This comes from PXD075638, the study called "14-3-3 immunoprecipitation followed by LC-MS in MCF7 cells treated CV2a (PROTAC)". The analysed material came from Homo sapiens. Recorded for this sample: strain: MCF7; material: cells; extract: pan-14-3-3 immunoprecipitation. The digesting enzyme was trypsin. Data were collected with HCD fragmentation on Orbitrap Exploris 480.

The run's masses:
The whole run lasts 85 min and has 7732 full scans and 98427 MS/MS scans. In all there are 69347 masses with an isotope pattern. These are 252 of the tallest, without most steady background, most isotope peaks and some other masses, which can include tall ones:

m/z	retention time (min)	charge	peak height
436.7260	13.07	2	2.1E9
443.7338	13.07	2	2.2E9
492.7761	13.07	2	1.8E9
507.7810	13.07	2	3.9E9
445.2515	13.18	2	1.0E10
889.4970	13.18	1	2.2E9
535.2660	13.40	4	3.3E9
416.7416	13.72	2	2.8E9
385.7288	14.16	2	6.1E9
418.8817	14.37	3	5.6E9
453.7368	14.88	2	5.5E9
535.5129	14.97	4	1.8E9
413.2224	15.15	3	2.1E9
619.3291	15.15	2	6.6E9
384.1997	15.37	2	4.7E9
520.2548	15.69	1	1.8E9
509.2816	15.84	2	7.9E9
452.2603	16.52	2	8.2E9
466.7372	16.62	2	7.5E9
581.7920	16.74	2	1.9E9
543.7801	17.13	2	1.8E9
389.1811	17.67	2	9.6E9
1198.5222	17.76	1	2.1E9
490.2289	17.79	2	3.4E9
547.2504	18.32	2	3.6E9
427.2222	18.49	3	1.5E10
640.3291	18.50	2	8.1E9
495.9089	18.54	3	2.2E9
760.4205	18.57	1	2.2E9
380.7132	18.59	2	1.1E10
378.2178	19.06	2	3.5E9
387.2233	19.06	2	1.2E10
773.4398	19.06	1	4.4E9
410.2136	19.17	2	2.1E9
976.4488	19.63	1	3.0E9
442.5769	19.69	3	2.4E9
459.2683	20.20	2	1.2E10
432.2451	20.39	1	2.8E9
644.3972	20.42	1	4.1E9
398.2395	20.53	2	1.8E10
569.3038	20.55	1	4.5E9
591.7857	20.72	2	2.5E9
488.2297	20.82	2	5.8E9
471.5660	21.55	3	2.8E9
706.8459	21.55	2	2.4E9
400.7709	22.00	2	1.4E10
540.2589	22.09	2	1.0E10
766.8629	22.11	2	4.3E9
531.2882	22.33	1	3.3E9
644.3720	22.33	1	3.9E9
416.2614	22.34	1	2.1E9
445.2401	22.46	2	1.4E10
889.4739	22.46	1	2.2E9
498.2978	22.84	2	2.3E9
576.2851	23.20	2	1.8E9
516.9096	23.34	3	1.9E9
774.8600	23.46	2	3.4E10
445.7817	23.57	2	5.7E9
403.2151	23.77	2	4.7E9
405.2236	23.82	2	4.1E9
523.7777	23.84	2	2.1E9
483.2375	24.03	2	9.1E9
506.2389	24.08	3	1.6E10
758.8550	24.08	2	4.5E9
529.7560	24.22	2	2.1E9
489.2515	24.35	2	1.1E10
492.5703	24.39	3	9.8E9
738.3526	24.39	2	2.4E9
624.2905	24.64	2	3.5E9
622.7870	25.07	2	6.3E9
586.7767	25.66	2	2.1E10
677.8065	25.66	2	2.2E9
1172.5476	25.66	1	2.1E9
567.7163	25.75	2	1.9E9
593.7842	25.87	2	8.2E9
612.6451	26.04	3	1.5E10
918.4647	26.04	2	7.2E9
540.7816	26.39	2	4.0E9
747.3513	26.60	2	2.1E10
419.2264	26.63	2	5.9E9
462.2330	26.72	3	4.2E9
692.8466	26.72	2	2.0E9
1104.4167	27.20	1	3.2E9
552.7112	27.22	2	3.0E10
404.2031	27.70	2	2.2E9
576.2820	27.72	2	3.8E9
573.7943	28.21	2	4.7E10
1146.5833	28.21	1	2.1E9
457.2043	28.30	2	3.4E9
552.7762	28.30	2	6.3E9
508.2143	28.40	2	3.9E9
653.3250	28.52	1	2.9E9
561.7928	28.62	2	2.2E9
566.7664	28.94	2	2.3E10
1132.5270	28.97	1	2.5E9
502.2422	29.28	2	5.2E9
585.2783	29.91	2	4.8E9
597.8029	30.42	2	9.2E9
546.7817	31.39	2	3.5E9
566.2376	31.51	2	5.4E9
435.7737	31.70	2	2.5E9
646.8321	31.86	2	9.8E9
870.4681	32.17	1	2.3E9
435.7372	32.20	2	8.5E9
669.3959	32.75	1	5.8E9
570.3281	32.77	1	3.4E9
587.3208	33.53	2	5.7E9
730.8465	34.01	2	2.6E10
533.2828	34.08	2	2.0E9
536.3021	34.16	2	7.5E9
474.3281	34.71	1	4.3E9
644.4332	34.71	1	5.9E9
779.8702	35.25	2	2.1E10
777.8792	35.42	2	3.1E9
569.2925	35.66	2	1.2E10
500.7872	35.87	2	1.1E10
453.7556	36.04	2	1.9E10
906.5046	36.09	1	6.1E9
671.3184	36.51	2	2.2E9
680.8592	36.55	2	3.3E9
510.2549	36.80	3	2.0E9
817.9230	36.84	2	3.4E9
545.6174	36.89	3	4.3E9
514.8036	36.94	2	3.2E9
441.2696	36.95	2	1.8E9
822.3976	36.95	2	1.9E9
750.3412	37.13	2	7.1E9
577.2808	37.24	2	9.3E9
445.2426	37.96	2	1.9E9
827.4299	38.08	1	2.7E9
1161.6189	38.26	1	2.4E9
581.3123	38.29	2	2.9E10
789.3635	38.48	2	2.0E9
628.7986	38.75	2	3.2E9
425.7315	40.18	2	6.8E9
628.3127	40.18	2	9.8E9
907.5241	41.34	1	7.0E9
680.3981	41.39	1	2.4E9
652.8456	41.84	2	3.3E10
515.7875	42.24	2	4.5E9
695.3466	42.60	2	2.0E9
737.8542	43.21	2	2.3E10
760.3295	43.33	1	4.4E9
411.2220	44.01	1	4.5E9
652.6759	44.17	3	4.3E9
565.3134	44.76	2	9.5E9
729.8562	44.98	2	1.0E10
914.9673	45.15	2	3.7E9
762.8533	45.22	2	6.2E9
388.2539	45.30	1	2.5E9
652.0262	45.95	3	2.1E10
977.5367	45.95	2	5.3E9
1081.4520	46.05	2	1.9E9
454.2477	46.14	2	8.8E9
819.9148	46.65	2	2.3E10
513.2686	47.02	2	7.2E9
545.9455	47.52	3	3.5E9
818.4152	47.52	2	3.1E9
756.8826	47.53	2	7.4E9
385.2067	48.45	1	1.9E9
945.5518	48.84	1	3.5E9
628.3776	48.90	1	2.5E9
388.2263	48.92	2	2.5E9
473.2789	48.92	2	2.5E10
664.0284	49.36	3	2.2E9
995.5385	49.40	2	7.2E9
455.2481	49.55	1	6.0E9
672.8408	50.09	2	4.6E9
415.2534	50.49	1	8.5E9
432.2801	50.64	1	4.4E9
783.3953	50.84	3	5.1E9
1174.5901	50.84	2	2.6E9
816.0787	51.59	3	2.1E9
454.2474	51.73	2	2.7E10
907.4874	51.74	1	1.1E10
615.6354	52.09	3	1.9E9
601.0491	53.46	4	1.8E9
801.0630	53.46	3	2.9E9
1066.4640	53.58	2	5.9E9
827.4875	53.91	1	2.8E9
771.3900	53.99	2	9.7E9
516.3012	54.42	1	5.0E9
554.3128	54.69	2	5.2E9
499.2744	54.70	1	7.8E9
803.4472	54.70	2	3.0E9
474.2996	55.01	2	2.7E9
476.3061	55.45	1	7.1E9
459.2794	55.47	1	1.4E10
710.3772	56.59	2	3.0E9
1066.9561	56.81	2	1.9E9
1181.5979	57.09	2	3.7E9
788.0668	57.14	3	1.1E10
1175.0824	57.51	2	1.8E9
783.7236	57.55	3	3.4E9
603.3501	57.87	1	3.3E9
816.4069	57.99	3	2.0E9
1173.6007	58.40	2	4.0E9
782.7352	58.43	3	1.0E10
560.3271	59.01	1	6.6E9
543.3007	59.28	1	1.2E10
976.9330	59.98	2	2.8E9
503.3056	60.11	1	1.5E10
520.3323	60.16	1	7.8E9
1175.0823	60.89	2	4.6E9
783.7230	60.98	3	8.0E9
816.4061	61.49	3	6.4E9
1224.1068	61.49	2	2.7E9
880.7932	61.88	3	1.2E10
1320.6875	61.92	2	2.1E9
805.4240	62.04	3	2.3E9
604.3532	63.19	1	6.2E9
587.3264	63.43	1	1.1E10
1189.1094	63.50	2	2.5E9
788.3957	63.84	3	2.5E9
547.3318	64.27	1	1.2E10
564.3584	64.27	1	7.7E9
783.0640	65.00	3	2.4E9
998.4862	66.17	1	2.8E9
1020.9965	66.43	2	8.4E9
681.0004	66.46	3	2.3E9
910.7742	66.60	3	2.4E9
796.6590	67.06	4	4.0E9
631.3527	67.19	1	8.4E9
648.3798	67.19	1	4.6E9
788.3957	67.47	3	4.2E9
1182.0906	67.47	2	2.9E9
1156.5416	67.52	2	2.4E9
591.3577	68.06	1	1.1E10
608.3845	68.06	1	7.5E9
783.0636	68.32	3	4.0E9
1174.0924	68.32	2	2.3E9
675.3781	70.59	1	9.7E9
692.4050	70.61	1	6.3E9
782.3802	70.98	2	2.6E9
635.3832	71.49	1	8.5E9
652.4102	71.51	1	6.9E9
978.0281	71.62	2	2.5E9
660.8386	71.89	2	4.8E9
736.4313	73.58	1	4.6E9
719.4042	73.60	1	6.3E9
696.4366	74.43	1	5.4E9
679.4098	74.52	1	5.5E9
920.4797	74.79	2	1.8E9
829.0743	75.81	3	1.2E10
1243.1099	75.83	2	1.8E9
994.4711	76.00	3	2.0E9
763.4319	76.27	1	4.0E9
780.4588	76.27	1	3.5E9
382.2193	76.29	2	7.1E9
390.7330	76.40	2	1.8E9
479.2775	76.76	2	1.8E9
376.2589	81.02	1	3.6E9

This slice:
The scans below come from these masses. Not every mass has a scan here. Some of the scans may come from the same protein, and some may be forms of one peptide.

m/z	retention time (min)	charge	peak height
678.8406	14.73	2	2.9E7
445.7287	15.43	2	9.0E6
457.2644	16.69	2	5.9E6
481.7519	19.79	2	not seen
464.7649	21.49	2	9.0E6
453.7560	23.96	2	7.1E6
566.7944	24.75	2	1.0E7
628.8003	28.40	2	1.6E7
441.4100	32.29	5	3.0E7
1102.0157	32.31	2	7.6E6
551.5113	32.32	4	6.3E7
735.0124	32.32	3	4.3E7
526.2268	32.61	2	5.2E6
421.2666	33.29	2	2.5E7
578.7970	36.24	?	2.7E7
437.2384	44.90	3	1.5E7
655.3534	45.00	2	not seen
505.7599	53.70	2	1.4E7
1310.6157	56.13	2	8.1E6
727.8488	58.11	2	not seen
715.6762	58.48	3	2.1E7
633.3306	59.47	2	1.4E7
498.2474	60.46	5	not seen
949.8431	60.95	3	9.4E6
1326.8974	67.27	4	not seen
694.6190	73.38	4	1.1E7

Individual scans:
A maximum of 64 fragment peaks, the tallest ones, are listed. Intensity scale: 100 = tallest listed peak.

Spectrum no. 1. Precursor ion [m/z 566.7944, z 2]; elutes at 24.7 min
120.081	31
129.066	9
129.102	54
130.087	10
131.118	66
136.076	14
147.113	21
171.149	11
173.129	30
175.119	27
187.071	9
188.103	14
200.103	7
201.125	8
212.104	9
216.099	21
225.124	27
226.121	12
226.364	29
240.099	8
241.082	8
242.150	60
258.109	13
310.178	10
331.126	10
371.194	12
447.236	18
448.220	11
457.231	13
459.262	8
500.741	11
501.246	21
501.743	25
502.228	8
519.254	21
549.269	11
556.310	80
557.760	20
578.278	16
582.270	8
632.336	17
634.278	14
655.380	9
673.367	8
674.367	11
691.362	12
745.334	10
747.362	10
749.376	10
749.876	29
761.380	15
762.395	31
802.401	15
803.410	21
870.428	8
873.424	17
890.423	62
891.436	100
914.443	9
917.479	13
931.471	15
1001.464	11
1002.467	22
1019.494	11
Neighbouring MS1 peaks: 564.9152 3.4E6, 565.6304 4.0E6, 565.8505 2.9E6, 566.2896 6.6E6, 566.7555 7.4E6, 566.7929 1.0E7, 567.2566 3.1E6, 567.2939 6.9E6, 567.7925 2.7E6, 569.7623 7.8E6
Putative peptide: LQEALMHYK (prob. 99%)
Source protein: UDP-N-acetylglucosamine--peptide N-acetylglucosaminyltransferase 110 kDa subunit (OGT, O15294)
Ions assigned: 129.102 y1-H2O, 130.087 y1-NH3, 136.076 Imm-Y, 147.113 y1, 225.124 b2-NH3, 242.150 b2, 310.178 y2, 371.194 b3, 447.236 y3, 501.246 y8-H2O²⁺, 501.743 y8-NH3²⁺, 578.278 y4, 691.362 y5, 762.395 y6, 873.424 y7-H2O, 891.436 y7, 1002.467 y8-NH3, 1019.494 y8

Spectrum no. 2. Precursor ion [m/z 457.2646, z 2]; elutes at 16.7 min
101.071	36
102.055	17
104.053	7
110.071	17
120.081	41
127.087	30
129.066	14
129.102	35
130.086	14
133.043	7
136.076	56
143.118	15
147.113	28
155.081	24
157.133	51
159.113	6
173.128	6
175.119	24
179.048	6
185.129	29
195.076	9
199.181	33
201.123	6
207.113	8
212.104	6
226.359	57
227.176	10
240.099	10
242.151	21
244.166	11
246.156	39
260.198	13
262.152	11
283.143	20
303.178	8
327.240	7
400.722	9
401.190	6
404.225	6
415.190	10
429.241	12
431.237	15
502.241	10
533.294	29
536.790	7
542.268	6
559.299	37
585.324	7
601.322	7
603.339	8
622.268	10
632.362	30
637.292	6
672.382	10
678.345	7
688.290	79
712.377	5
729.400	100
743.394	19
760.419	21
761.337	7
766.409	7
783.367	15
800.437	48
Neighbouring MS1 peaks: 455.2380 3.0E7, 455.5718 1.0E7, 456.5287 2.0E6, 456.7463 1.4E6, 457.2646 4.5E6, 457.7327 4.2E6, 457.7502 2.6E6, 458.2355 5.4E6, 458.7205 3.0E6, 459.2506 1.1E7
Putative peptide: LAGLQQQR (prob. 99%)
Source protein: Histone deacetylase 7 (HDAC7, Q8WUI4)
Ions assigned: 101.071 Imm-Q, 157.133 a2, 175.119 y1, 185.129 b2, 242.151 b3, 303.178 y2, 400.722 y7²⁺, 431.237 y3, 542.268 y4-NH3, 559.299 y4, 672.382 y5, 712.377 y6-NH3, 729.400 y6, 800.437 y7

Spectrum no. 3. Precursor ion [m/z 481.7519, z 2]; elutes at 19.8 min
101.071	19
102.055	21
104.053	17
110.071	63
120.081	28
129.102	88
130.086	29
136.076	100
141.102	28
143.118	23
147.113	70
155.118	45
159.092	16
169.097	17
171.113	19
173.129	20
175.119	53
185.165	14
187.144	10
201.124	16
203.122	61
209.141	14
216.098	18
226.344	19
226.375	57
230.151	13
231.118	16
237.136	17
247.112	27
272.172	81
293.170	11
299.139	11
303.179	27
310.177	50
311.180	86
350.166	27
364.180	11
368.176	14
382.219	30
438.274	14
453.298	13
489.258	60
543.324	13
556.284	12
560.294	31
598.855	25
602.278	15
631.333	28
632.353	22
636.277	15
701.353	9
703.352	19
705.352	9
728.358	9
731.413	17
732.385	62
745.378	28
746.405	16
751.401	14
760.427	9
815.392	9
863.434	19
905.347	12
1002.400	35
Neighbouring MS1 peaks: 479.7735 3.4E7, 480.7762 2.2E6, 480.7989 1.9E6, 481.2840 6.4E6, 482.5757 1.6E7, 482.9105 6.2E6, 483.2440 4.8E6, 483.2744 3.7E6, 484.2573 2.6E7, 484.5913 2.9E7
Putative peptide: VMALNSAEK (prob. 90%)
Source protein: TBC1 domain family member 7 (TBC1D7, Q9P0N9)
Ions assigned: 102.055 Imm-E, 104.053 Imm-M, 129.102 y1-H2O, 130.086 y1-NH3, 147.113 y1, 203.122 a2, 231.118 b2, 732.385 y7, 863.434 y8

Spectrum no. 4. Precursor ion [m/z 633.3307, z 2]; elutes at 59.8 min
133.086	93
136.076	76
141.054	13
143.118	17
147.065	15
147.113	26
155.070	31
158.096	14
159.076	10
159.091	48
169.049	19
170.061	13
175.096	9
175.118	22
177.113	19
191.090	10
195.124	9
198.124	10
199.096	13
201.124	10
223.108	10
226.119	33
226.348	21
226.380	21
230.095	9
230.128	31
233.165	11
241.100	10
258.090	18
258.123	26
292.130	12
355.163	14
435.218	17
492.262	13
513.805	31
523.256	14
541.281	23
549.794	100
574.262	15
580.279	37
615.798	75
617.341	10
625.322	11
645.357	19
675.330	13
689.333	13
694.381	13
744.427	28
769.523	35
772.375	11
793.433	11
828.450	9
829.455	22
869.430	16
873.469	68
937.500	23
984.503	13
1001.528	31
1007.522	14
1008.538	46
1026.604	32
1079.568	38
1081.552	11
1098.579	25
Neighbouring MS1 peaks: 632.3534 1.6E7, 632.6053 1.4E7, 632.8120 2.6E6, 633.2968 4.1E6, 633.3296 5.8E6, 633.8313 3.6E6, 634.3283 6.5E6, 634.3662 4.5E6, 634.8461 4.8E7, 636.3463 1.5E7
Putative peptide: WAAGSVTDLAFK (prob. 99%)
Source protein: Histone deacetylase 7 (HDAC7, Q8WUI4)
Ions assigned: 147.113 y1, 159.091 Imm-W, 230.128 a2, 258.123 b2, 694.381 y6, 793.433 y7, 937.500 y9, 1008.538 y10, 1079.568 y11

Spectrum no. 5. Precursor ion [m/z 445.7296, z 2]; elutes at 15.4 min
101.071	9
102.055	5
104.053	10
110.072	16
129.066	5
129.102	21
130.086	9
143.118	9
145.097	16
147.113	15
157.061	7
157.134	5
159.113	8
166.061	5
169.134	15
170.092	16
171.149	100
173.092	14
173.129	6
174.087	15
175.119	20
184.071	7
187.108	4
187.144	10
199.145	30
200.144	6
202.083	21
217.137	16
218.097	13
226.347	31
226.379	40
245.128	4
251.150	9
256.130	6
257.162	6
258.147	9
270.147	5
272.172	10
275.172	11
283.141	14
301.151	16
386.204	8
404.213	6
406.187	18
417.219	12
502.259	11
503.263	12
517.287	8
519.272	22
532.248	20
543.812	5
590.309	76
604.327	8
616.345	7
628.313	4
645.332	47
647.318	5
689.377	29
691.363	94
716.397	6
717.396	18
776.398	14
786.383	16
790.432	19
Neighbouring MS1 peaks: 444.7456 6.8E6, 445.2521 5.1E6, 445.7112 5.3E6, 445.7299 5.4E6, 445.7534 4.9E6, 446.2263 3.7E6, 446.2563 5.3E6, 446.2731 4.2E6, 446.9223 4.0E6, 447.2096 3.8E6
Putative peptide: NSVAIAC[Carbamidomethyl]R (prob. 99%)
Source protein: Histone deacetylase 7 (HDAC7, Q8WUI4)
Ions assigned: 174.087 a2, 175.119 y1, 184.071 b2-H2O, 202.083 b2, 258.147 internal SVA, 283.141 b3-H2O, 301.151 b3, 406.187 y3, 519.272 y4, 590.309 y5, 689.377 y6

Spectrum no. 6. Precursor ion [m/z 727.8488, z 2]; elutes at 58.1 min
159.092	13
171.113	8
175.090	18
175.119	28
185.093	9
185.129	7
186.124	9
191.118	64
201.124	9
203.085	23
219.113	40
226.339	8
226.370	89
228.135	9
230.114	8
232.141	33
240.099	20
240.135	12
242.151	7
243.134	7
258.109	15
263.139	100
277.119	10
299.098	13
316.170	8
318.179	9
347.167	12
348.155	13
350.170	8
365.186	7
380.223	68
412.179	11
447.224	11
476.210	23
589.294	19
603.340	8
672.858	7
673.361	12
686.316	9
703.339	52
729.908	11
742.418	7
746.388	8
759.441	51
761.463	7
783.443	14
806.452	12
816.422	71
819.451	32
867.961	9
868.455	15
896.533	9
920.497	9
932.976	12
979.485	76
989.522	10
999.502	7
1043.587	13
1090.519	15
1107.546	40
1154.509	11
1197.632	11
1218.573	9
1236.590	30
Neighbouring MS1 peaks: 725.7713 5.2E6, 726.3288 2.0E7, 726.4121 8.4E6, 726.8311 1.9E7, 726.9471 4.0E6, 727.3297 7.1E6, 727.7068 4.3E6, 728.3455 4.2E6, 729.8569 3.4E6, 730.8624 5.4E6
Putative peptide: AFEQYLNLEDGR (prob. 99%)
Source protein: TBC1 domain family member 7 (TBC1D7, Q9P0N9)
Ions assigned: 175.119 y1, 191.118 a2, 219.113 b2, 228.135 internal LN, 230.114 internal EQ-CO, 232.141 y2, 240.099 internal EQ-H2O, 243.134 internal LE, 258.109 internal EQ, 277.119 internal FE, 347.167 y3, 348.155 b3, 476.210 b4, 589.294 y5, 686.316 y6-NH3, 703.339 y6, 816.422 y7, 979.485 b8, 1090.519 b9-H2O, 1107.546 y9, 1218.573 y10-H2O, 1236.590 y10

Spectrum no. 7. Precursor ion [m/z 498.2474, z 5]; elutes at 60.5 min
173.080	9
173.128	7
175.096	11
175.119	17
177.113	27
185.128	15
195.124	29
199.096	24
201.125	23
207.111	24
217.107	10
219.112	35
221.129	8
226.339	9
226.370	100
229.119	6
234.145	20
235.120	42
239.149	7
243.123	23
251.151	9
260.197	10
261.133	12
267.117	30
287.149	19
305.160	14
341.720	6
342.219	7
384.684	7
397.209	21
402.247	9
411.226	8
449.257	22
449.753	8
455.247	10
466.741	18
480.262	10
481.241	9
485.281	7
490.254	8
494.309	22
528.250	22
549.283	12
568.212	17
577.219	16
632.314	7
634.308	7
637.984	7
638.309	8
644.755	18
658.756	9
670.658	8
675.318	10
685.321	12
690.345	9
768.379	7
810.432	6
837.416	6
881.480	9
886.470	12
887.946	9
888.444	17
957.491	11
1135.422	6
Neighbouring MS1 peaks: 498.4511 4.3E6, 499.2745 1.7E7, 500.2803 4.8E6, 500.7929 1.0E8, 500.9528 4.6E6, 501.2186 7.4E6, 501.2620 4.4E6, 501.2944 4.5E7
Putative peptide: LAYMPHTFFIGDHANMFPHLK (prob. 90%)
Source protein: UDP-N-acetylglucosamine--peptide N-acetylglucosaminyltransferase 110 kDa subunit (OGT, O15294)
Ions assigned: 185.128 b2, 239.149 y4-NH3²⁺, 260.197 y2, 481.241 b8²⁺, 494.309 y4, 637.984 y16³⁺, 690.345 y12²⁺, 768.379 y19³⁺, 837.416 y14²⁺, 886.470 y7, 887.946 y15²⁺, 888.444 y15²⁺+i, 957.491 y8

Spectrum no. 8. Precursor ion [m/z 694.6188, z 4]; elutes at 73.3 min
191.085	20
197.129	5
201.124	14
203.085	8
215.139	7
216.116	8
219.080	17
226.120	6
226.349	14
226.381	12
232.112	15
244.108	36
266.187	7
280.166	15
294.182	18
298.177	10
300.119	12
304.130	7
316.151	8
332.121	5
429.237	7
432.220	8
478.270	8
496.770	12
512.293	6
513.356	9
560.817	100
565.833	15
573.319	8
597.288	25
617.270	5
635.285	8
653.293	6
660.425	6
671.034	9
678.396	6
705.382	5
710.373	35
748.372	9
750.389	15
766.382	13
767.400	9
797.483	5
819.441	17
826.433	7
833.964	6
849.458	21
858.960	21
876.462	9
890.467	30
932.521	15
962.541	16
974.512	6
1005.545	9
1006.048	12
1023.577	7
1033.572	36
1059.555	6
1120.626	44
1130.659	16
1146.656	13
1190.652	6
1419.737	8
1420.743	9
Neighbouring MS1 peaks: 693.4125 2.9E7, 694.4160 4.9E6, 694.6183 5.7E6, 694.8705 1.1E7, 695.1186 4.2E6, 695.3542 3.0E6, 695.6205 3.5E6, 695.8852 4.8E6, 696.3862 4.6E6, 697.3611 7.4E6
Putative peptide: SMLSSFLPPVPSLPSDPPEHFPLRK (prob. 90%)
Source protein: Histone deacetylase 7 (HDAC7, Q8WUI4)
Ions assigned: 191.085 a2, 219.080 b2, 280.166 internal PSL-H2O, 294.182 internal PPV, 298.177 internal PSL, 300.119 internal PSD, 478.270 internal PPVPS, 512.293 y8²⁺, 513.356 y4, 560.817 y9²⁺, 597.288 internal PSLPSD, 635.285 b6-H2O, 653.293 b6, 660.425 y5, 710.373 y12²⁺, 748.372 b7-H2O, 766.382 b7, 797.483 y6, 858.960 y15²⁺, 1005.545 y18²⁺, 1006.048 y18²⁺+i, 1023.577 y8, 1059.555 b10, 1120.626 y9, 1419.737 y12, 1420.743 y12+i

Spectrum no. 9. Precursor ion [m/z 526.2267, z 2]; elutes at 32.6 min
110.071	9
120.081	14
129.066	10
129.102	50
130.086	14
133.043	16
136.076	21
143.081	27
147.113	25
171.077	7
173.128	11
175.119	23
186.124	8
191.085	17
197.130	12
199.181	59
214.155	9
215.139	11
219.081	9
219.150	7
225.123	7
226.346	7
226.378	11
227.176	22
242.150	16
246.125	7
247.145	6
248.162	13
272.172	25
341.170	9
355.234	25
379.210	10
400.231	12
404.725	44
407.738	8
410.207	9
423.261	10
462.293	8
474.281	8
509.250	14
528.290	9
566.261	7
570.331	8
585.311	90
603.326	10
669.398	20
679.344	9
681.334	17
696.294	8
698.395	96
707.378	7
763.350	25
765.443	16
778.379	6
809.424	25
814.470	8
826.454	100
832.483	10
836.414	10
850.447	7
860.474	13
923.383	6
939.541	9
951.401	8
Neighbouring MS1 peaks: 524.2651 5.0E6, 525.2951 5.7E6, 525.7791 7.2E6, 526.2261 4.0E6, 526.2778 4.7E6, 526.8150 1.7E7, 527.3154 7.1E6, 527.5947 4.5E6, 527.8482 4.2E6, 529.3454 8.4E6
Putative peptide: AGC[Carbamidomethyl]C[Carbamidomethyl]EWLR (prob. 99%)
Source protein: Probable phospholipid-transporting ATPase IIA (ATP9A, O75110)
Ions assigned: 129.066 b2, 133.043 Imm-C(cam), 175.119 y1, 474.281 y3, 585.311 y4-H2O, 603.326 y4, 763.350 y5, 923.383 y6
Likely also present: LLQLGQQPR/2 at m/z 526.82, with 227.176 b2, 272.172 y2, 355.234 b3, 400.231 y3, 528.290 y4, 698.395 y6, 826.454 y7, 939.541 y8

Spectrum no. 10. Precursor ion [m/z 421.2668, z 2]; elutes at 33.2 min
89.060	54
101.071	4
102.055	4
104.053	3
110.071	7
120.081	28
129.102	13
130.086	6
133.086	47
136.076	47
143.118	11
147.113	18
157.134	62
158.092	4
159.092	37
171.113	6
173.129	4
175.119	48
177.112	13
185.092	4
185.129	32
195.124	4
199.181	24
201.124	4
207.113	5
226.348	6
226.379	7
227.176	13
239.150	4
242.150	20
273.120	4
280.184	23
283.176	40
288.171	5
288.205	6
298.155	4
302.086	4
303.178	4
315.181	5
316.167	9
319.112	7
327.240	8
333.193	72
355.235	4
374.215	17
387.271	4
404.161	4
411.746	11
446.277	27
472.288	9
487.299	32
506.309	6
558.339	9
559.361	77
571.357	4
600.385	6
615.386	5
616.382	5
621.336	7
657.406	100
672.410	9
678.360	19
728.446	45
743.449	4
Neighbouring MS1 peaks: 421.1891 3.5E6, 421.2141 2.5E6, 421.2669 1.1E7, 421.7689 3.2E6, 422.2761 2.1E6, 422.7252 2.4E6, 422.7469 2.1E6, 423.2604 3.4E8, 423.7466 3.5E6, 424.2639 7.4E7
Putative peptide: LAGLLAQR (prob. 99%)
Source protein: Histone deacetylase 7 (HDAC7, Q8WUI4)
Ions assigned: 101.071 Imm-Q, 157.134 a2, 158.092 y1-NH3, 175.119 y1, 185.129 b2, 242.150 b3, 303.178 y2, 327.240 a4, 355.235 b4, 374.215 y3, 487.299 y4, 600.385 y5, 657.406 y6, 728.446 y7

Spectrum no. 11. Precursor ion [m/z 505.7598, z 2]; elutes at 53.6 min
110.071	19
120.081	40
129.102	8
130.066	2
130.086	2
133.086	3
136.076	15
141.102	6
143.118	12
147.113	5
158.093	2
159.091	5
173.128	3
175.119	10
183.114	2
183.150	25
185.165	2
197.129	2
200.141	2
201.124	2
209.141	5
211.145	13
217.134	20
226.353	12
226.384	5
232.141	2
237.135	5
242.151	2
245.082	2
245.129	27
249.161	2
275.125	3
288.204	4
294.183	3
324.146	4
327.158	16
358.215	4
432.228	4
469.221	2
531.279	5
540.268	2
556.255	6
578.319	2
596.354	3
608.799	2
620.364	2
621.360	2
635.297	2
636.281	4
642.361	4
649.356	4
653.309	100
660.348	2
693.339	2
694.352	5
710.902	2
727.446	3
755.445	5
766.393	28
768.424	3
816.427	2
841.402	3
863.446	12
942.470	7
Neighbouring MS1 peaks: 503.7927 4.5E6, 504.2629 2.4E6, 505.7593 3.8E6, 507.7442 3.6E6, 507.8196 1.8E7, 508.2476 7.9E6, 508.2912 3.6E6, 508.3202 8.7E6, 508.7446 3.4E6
Putative peptide: FPLPSMYR (prob. 99%)
Source protein: TBC1 domain family member 7 (TBC1D7, Q9P0N9)
Ions assigned: 120.081 Imm-F, 136.076 Imm-Y, 158.093 y1-NH3, 175.119 y1, 183.150 internal PL-CO, 211.145 internal PL, 217.134 a2, 245.129 b2, 327.158 y5²⁺, 358.215 b3, 432.228 y7²⁺, 469.221 y3, 556.255 y4, 635.297 y5-H2O, 636.281 y5-NH3, 653.309 y5, 766.393 y6, 863.446 y7

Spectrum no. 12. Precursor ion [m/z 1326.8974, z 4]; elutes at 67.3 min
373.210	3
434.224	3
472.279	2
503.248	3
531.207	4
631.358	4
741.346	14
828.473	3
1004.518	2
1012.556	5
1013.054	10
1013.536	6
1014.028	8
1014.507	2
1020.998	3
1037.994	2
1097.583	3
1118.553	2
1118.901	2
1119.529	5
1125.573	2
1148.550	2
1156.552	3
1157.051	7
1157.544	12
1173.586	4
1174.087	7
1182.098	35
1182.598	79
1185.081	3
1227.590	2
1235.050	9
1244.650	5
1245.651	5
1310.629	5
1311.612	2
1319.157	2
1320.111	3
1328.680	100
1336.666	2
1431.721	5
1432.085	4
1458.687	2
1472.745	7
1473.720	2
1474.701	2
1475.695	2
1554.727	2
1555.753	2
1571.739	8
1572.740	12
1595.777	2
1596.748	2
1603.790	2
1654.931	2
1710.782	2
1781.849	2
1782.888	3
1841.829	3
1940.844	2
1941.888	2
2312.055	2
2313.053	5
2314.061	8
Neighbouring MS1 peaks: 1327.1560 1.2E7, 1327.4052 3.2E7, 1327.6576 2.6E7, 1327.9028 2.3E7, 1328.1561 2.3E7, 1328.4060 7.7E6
Putative peptide: unidentified

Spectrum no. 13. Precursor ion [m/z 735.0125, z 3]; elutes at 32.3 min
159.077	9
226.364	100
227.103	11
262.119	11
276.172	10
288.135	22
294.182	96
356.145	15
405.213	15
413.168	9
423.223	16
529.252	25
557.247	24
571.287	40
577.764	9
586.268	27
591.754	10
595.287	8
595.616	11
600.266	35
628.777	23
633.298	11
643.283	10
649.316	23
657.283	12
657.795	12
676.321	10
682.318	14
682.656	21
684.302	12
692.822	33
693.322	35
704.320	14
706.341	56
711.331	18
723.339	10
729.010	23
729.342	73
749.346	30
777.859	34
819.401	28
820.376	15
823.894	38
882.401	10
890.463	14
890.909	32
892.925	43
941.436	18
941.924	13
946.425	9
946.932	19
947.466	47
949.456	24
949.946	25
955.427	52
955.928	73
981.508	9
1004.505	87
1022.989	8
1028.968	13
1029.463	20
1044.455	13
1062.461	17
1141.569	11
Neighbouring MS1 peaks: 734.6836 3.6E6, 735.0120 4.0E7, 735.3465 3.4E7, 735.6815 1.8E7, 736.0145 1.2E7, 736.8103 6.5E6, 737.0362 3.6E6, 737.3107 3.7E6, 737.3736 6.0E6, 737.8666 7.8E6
Putative peptide: ASFNHFDKDHGGALGPEEFK (prob. 99%)
Source protein: Alpha-actinin-4 (ACTN4, O43707)
Ions assigned: 159.077 b2, 227.103 internal PE, 262.119 internal FN, 276.172 y2-H2O, 288.135 b3-H2O, 294.182 y2, 356.145 internal PEE, 405.213 y3-H2O, 413.168 internal GPEE, 423.223 y3, 529.252 a5, 557.247 b5, 571.287 y11²⁺, 591.754 b10-NH3²⁺, 600.266 b10²⁺, 628.777 b11²⁺, 633.298 y17³⁺, 649.316 y5, 657.283 b12²⁺, 676.321 a6, 682.318 y18³⁺, 682.656 y18³⁺+i, 684.302 b13-NH3²⁺, 704.320 b6, 706.341 y6, 711.331 y19³⁺, 729.010 precursor-H2O³⁺, 729.342 precursor-NH3³⁺, 749.346 b14²⁺, 777.859 b15²⁺, 823.894 y15²⁺, 882.401 b17-NH3²⁺, 890.463 y8, 890.909 b17²⁺, 946.425 b18-H2O²⁺, 946.932 b18-H2O²⁺+i, 949.456 y17²⁺, 955.427 b18²⁺, 955.928 b18²⁺+i, 1004.505 y10, 1022.989 y18²⁺, 1028.968 b19²⁺, 1029.463 b19²⁺+i, 1044.455 b9-H2O, 1062.461 b9, 1141.569 y11

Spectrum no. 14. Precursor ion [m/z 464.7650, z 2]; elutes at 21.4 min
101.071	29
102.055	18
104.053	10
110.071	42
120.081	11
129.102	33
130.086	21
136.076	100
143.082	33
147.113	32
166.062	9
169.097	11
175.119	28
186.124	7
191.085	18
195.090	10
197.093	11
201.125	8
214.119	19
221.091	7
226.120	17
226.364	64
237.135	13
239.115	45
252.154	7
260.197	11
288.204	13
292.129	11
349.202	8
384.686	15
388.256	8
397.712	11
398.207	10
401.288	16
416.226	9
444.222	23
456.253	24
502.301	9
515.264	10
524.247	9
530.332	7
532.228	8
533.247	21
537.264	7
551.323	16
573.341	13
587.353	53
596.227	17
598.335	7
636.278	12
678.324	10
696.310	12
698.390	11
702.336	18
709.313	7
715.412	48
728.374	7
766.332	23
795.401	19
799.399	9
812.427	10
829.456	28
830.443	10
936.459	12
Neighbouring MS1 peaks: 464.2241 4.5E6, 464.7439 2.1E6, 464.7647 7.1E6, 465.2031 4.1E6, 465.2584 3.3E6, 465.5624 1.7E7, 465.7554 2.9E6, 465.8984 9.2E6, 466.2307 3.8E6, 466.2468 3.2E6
Putative peptide: VNQGEILR (prob. 99%)
Source protein: Prostate tumor-overexpressed gene 1 protein (PTOV1, Q86YD1)
Ions assigned: 101.071 Imm-Q, 102.055 Imm-E, 175.119 y1, 186.124 a2, 197.093 b2-NH3, 214.119 b2, 288.204 y2, 349.202 y6-H2O²⁺, 401.288 y3, 456.253 precursor-NH3²⁺, 530.332 y4, 587.353 y5, 698.390 y6-NH3, 715.412 y6, 812.427 y7-NH3, 829.456 y7

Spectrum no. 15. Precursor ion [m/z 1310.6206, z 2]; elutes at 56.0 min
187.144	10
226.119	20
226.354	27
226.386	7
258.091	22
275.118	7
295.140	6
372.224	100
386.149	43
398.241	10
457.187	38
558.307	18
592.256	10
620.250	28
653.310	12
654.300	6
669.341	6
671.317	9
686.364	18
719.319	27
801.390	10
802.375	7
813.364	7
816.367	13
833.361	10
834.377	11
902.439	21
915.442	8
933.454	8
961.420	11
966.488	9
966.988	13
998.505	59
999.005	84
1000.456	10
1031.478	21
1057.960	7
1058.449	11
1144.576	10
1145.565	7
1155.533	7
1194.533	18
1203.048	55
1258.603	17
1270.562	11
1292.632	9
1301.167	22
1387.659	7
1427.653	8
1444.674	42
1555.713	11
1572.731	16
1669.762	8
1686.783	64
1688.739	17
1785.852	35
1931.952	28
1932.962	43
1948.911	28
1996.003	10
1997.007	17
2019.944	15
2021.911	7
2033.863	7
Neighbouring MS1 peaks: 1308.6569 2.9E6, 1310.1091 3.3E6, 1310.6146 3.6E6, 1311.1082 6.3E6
Putative peptide: TLPC[Carbamidomethyl]QAYVNQGENLETDQWPQK at M+1 (prob. 99%)
Source protein: Prostate tumor-overexpressed gene 1 protein (PTOV1, Q86YD1)
Ions assigned: 187.144 a2, 226.119 internal PQ, 258.091 internal PC[Carbamidomethyl], 372.224 y3, 386.149 internal PC[Carbamidomethyl]Q, 457.187 internal PC[Carbamidomethyl]QA, 558.307 y4, 620.250 internal PC[Carbamidomethyl]QAY, 653.310 b6-H2O, 654.300 b6-NH3, 669.341 y5-NH3, 671.317 b6, 686.364 y5, 719.319 internal PC[Carbamidomethyl]QAYV, 801.390 y6, 816.367 b7-H2O, 834.377 b7, 902.439 y7, 915.442 b8-H2O, 933.454 b8, 1031.478 y8, 1144.576 y9, 1194.533 y20-NH3²⁺, 1203.048 y20²⁺, 1258.603 y10, 1387.659 y11, 1427.653 y12-NH3, 1444.674 y12, 1555.713 y13-NH3, 1572.731 y13, 1669.762 y14-NH3, 1686.783 y14, 1785.852 y15, 1948.911 y16, 2019.944 y17

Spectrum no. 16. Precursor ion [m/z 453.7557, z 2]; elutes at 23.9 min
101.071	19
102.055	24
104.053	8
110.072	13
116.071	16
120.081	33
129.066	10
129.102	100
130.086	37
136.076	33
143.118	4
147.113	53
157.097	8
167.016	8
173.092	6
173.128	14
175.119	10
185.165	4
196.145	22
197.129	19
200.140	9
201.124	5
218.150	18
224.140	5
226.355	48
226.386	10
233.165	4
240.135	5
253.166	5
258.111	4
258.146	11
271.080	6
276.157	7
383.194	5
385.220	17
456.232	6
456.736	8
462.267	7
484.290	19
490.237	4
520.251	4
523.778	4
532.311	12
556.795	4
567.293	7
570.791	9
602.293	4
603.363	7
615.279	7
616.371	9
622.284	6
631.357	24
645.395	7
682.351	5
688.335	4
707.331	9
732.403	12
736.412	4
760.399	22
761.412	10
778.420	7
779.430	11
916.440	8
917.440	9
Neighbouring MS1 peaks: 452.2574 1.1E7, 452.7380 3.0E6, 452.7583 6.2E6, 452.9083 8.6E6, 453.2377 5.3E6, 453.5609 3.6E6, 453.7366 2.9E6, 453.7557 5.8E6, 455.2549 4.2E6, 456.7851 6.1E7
Putative peptide: RLDVFEK (prob. 60%) / other (prob. 40%)
Ions assigned: 102.055 Imm-E, 120.081 Imm-F, 129.102 y1-H2O, 130.086 y1-NH3, 147.113 y1, 253.166 b2-NH3, 258.146 y2-H2O, 276.157 y2, 385.220 b3, 484.290 b4, 603.363 a5, 631.357 b5, 732.403 y6-H2O, 760.399 b6

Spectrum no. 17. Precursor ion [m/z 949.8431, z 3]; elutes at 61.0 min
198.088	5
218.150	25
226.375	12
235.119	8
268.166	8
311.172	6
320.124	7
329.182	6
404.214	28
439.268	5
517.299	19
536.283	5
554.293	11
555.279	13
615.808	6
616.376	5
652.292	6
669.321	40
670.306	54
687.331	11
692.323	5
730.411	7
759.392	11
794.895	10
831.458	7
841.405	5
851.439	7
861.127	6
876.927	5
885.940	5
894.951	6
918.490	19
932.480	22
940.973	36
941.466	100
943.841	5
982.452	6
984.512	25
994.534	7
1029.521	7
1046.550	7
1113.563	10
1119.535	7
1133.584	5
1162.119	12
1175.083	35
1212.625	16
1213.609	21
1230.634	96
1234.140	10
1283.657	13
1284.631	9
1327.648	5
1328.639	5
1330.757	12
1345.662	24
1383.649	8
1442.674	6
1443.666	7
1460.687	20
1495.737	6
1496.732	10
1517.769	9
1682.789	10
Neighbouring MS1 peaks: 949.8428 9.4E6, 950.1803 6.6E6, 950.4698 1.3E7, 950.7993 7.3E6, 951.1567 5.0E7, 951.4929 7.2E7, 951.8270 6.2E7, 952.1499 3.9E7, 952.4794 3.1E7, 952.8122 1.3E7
Putative peptide: GPILGSPHTPLFLPHGLEPEAGGTLPSR (prob. 90%)
Source protein: Histone deacetylase 7 (HDAC7, Q8WUI4)
Ions assigned: 268.166 b3, 759.392 y15²⁺, 943.841 precursor-H2O³⁺, 984.512 y10, 994.534 y19²⁺, 1113.563 y11, 1162.119 y22²⁺, 1234.140 y24²⁺, 1283.657 y13, 1330.757 b13, 1517.769 y15

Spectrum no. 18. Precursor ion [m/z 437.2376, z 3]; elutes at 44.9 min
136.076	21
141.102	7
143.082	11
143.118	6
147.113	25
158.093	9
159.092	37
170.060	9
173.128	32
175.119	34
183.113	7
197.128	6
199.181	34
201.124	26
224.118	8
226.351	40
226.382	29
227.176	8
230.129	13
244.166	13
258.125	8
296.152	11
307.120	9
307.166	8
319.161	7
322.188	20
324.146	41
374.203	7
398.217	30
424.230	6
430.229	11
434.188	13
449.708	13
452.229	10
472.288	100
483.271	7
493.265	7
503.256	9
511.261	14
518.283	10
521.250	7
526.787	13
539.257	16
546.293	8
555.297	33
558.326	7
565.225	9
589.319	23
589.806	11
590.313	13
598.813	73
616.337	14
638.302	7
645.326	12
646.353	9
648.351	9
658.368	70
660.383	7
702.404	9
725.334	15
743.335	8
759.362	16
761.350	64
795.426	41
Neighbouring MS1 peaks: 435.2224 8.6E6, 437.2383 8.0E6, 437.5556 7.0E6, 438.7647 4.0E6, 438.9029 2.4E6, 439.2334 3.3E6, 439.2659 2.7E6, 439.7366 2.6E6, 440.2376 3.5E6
Putative peptide: LSGSGLHWPLSR (prob. 99%)
Source protein: Histone deacetylase 7 (HDAC7, Q8WUI4)
Ions assigned: 158.093 y1-NH3, 159.092 Imm-W, 173.128 a2, 175.119 y1, 183.113 b2-H2O, 201.124 b2, 296.152 internal HW-CO, 324.146 internal HW, 398.217 y6²⁺, 472.288 y4, 483.271 y8²⁺, 526.787 y9²⁺, 546.293 y10-H2O²⁺, 555.297 y10²⁺, 589.806 y11-H2O²⁺, 590.313 y11-H2O²⁺+i, 598.813 y11²⁺, 658.368 y5, 795.426 y6

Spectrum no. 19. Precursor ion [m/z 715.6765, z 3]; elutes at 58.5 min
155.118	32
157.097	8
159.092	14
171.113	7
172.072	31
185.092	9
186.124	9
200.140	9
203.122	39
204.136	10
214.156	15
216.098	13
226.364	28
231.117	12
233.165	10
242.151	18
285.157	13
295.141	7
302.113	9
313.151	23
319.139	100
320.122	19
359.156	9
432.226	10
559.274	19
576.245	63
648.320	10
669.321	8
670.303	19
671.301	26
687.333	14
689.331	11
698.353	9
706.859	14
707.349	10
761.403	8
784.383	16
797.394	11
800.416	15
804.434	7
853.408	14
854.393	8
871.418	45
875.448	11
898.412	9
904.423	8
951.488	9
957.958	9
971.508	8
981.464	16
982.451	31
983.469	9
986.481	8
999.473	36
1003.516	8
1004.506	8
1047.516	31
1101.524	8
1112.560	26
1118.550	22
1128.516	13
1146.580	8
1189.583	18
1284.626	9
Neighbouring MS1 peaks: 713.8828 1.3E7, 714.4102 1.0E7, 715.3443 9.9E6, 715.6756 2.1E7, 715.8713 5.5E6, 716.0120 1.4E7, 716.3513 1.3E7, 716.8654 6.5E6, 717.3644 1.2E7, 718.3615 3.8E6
Putative peptide: VMAEANHFIDLSQIPC[Carbamidomethyl]N[Deamidated]GK (prob. 75%) / other (prob. 25%)
Source protein: UDP-N-acetylglucosamine--peptide N-acetylglucosaminyltransferase 110 kDa subunit (OGT, O15294), if the peptide is right
Ions assigned: 186.124 y2-H2O, 203.122 a2, 204.136 y2, 231.117 b2, 576.245 y5, 689.331 y6, 904.423 y8, 957.958 y17²⁺, 1128.516 b10

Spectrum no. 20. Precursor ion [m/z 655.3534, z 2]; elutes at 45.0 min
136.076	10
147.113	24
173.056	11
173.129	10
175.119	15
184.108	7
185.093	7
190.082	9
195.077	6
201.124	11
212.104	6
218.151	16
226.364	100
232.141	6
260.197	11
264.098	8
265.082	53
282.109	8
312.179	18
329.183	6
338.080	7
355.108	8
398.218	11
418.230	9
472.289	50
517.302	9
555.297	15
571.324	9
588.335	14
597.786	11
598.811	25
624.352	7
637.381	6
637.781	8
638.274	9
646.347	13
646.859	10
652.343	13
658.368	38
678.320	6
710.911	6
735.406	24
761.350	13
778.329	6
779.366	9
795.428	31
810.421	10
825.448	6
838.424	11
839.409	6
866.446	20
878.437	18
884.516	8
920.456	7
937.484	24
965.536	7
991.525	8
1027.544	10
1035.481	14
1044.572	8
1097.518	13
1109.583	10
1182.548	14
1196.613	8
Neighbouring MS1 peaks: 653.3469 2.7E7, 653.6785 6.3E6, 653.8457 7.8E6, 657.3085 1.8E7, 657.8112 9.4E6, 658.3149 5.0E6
The same neutral mass as scan 18, in a different charge state and at about the same time. Shared peaks include that scan's b2, y1, y4, y5, y6, y6²⁺, y10²⁺ and y11²⁺.
Putative peptide: LSGSGLHWPLSR (prob. 99%)
Source protein: Histone deacetylase 7 (HDAC7, Q8WUI4)
Ions assigned: 173.129 a2, 175.119 y1, 201.124 b2, 398.218 y6²⁺, 472.289 y4, 555.297 y10²⁺, 598.811 y11²⁺, 624.352 a7, 646.347 precursor-H2O²⁺, 652.343 b7, 658.368 y5, 795.428 y6, 838.424 b8, 965.536 y8, 1109.583 y10, 1196.613 y11
Likely also present: NPC[Carbamidomethyl]AMFAAGEIK/2 at m/z 654.81, with 147.113 y1, 212.104 b2, 260.197 y2, 517.302 y5, 588.335 y6, 735.406 y7, 866.446 y8, 937.484 y9, 1097.518 y10

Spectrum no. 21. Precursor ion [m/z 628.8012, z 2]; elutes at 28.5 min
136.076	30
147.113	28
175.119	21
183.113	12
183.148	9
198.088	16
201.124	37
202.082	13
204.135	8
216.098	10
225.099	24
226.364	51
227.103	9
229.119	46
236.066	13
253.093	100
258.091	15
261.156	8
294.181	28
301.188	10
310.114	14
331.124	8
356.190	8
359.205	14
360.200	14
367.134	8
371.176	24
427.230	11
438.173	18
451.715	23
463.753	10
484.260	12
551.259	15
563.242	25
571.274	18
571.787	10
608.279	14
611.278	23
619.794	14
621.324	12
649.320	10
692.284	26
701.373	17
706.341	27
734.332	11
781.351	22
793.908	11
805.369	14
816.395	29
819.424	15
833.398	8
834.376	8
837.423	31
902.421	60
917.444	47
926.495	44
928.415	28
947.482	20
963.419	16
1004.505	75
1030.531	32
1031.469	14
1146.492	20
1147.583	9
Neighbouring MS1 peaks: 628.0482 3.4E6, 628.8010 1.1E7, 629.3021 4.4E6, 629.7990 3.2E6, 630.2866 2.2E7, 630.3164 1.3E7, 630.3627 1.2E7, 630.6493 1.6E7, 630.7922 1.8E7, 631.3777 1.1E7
Compared with scan 13, this peptide measures about 946.43 Da lighter. The peaks in common include that scan's y2, y5, y6 and y10.
Putative peptide: DHGGALGPEEFK (prob. 99%)
Source protein: Alpha-actinin-4 (ACTN4, O43707)
Ions assigned: 147.113 y1, 225.099 a2, 253.093 b2, 294.181 y2, 310.114 b3, 367.134 b4, 438.173 b5, 551.259 b6, 608.279 b7, 619.794 precursor-H2O²⁺, 649.320 y5, 706.341 y6, 819.424 y7, 834.376 b9, 947.482 y9, 963.419 b10, 1004.505 y10

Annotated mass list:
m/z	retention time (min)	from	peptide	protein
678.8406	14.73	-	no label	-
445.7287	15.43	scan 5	NSVAIAC[Carbamidomethyl]R	HDAC7
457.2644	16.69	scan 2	LAGLQQQR	HDAC7
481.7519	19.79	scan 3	VMALNSAEK	TBC1D7
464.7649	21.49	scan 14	VNQGEILR	PTOV1
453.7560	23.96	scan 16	RLDVFEK (uncertain)	-
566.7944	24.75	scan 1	LQEALMHYK	OGT
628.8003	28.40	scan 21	DHGGALGPEEFK	ACTN4
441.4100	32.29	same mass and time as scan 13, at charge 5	ASFNHFDKDHGGALGPEEFK	ACTN4
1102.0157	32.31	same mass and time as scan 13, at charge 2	ASFNHFDKDHGGALGPEEFK	ACTN4
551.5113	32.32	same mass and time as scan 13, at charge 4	ASFNHFDKDHGGALGPEEFK	ACTN4
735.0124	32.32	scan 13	ASFNHFDKDHGGALGPEEFK	ACTN4
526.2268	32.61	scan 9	AGC[Carbamidomethyl]C[Carbamidomethyl]EWLR	ATP9A
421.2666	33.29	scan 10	LAGLLAQR	HDAC7
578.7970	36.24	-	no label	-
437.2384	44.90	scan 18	LSGSGLHWPLSR	HDAC7
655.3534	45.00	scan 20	LSGSGLHWPLSR	HDAC7
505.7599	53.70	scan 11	FPLPSMYR	TBC1D7
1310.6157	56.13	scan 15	TLPC[Carbamidomethyl]QAYVNQGENLETDQWPQK at M+1	PTOV1
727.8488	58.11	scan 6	AFEQYLNLEDGR	TBC1D7
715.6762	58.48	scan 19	VMAEANHFIDLSQIPC[Carbamidomethyl]N[Deamidated]GK (uncertain)	OGT, if the peptide is right
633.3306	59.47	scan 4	WAAGSVTDLAFK	HDAC7
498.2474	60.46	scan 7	LAYMPHTFFIGDHANMFPHLK	OGT
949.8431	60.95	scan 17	GPILGSPHTPLFLPHGLEPEAGGTLPSR	HDAC7
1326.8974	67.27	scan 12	no label	-
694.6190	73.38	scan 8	SMLSSFLPPVPSLPSDPPEHFPLRK	HDAC7

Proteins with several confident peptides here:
- Scans 1 and 7: 2 peptides of UDP-N-acetylglucosamine--peptide N-acetylglucosaminyltransferase 110 kDa subunit (OGT, O15294). These scans cover residues 377-385 and 696-716 of its 1046 residues. Scan 19 may belong here too.
- Scans 2, 4, 5, 8, 10, 17, 18 and 20: 7 peptides of Histone deacetylase 7 (HDAC7, Q8WUI4). These scans cover residues 34-41, 128-152, 278-305, 344-355, 604-611, 640-651 and 683-690 of its 952 residues.
- Scans 3, 6 and 11: 3 peptides of TBC1 domain family member 7 (TBC1D7, Q9P0N9). These scans cover residues 49-56, 176-187 and 250-258 of its 293 residues.
- Scans 13 and 21: 2 peptides of Alpha-actinin-4 (ACTN4, O43707). These scans cover residues 772-791 of its 911 residues.
- Scans 14 and 15: 2 peptides of Prostate tumor-overexpressed gene 1 protein (PTOV1, Q86YD1). These scans cover residues 118-139 and 287-294 of its 416 residues.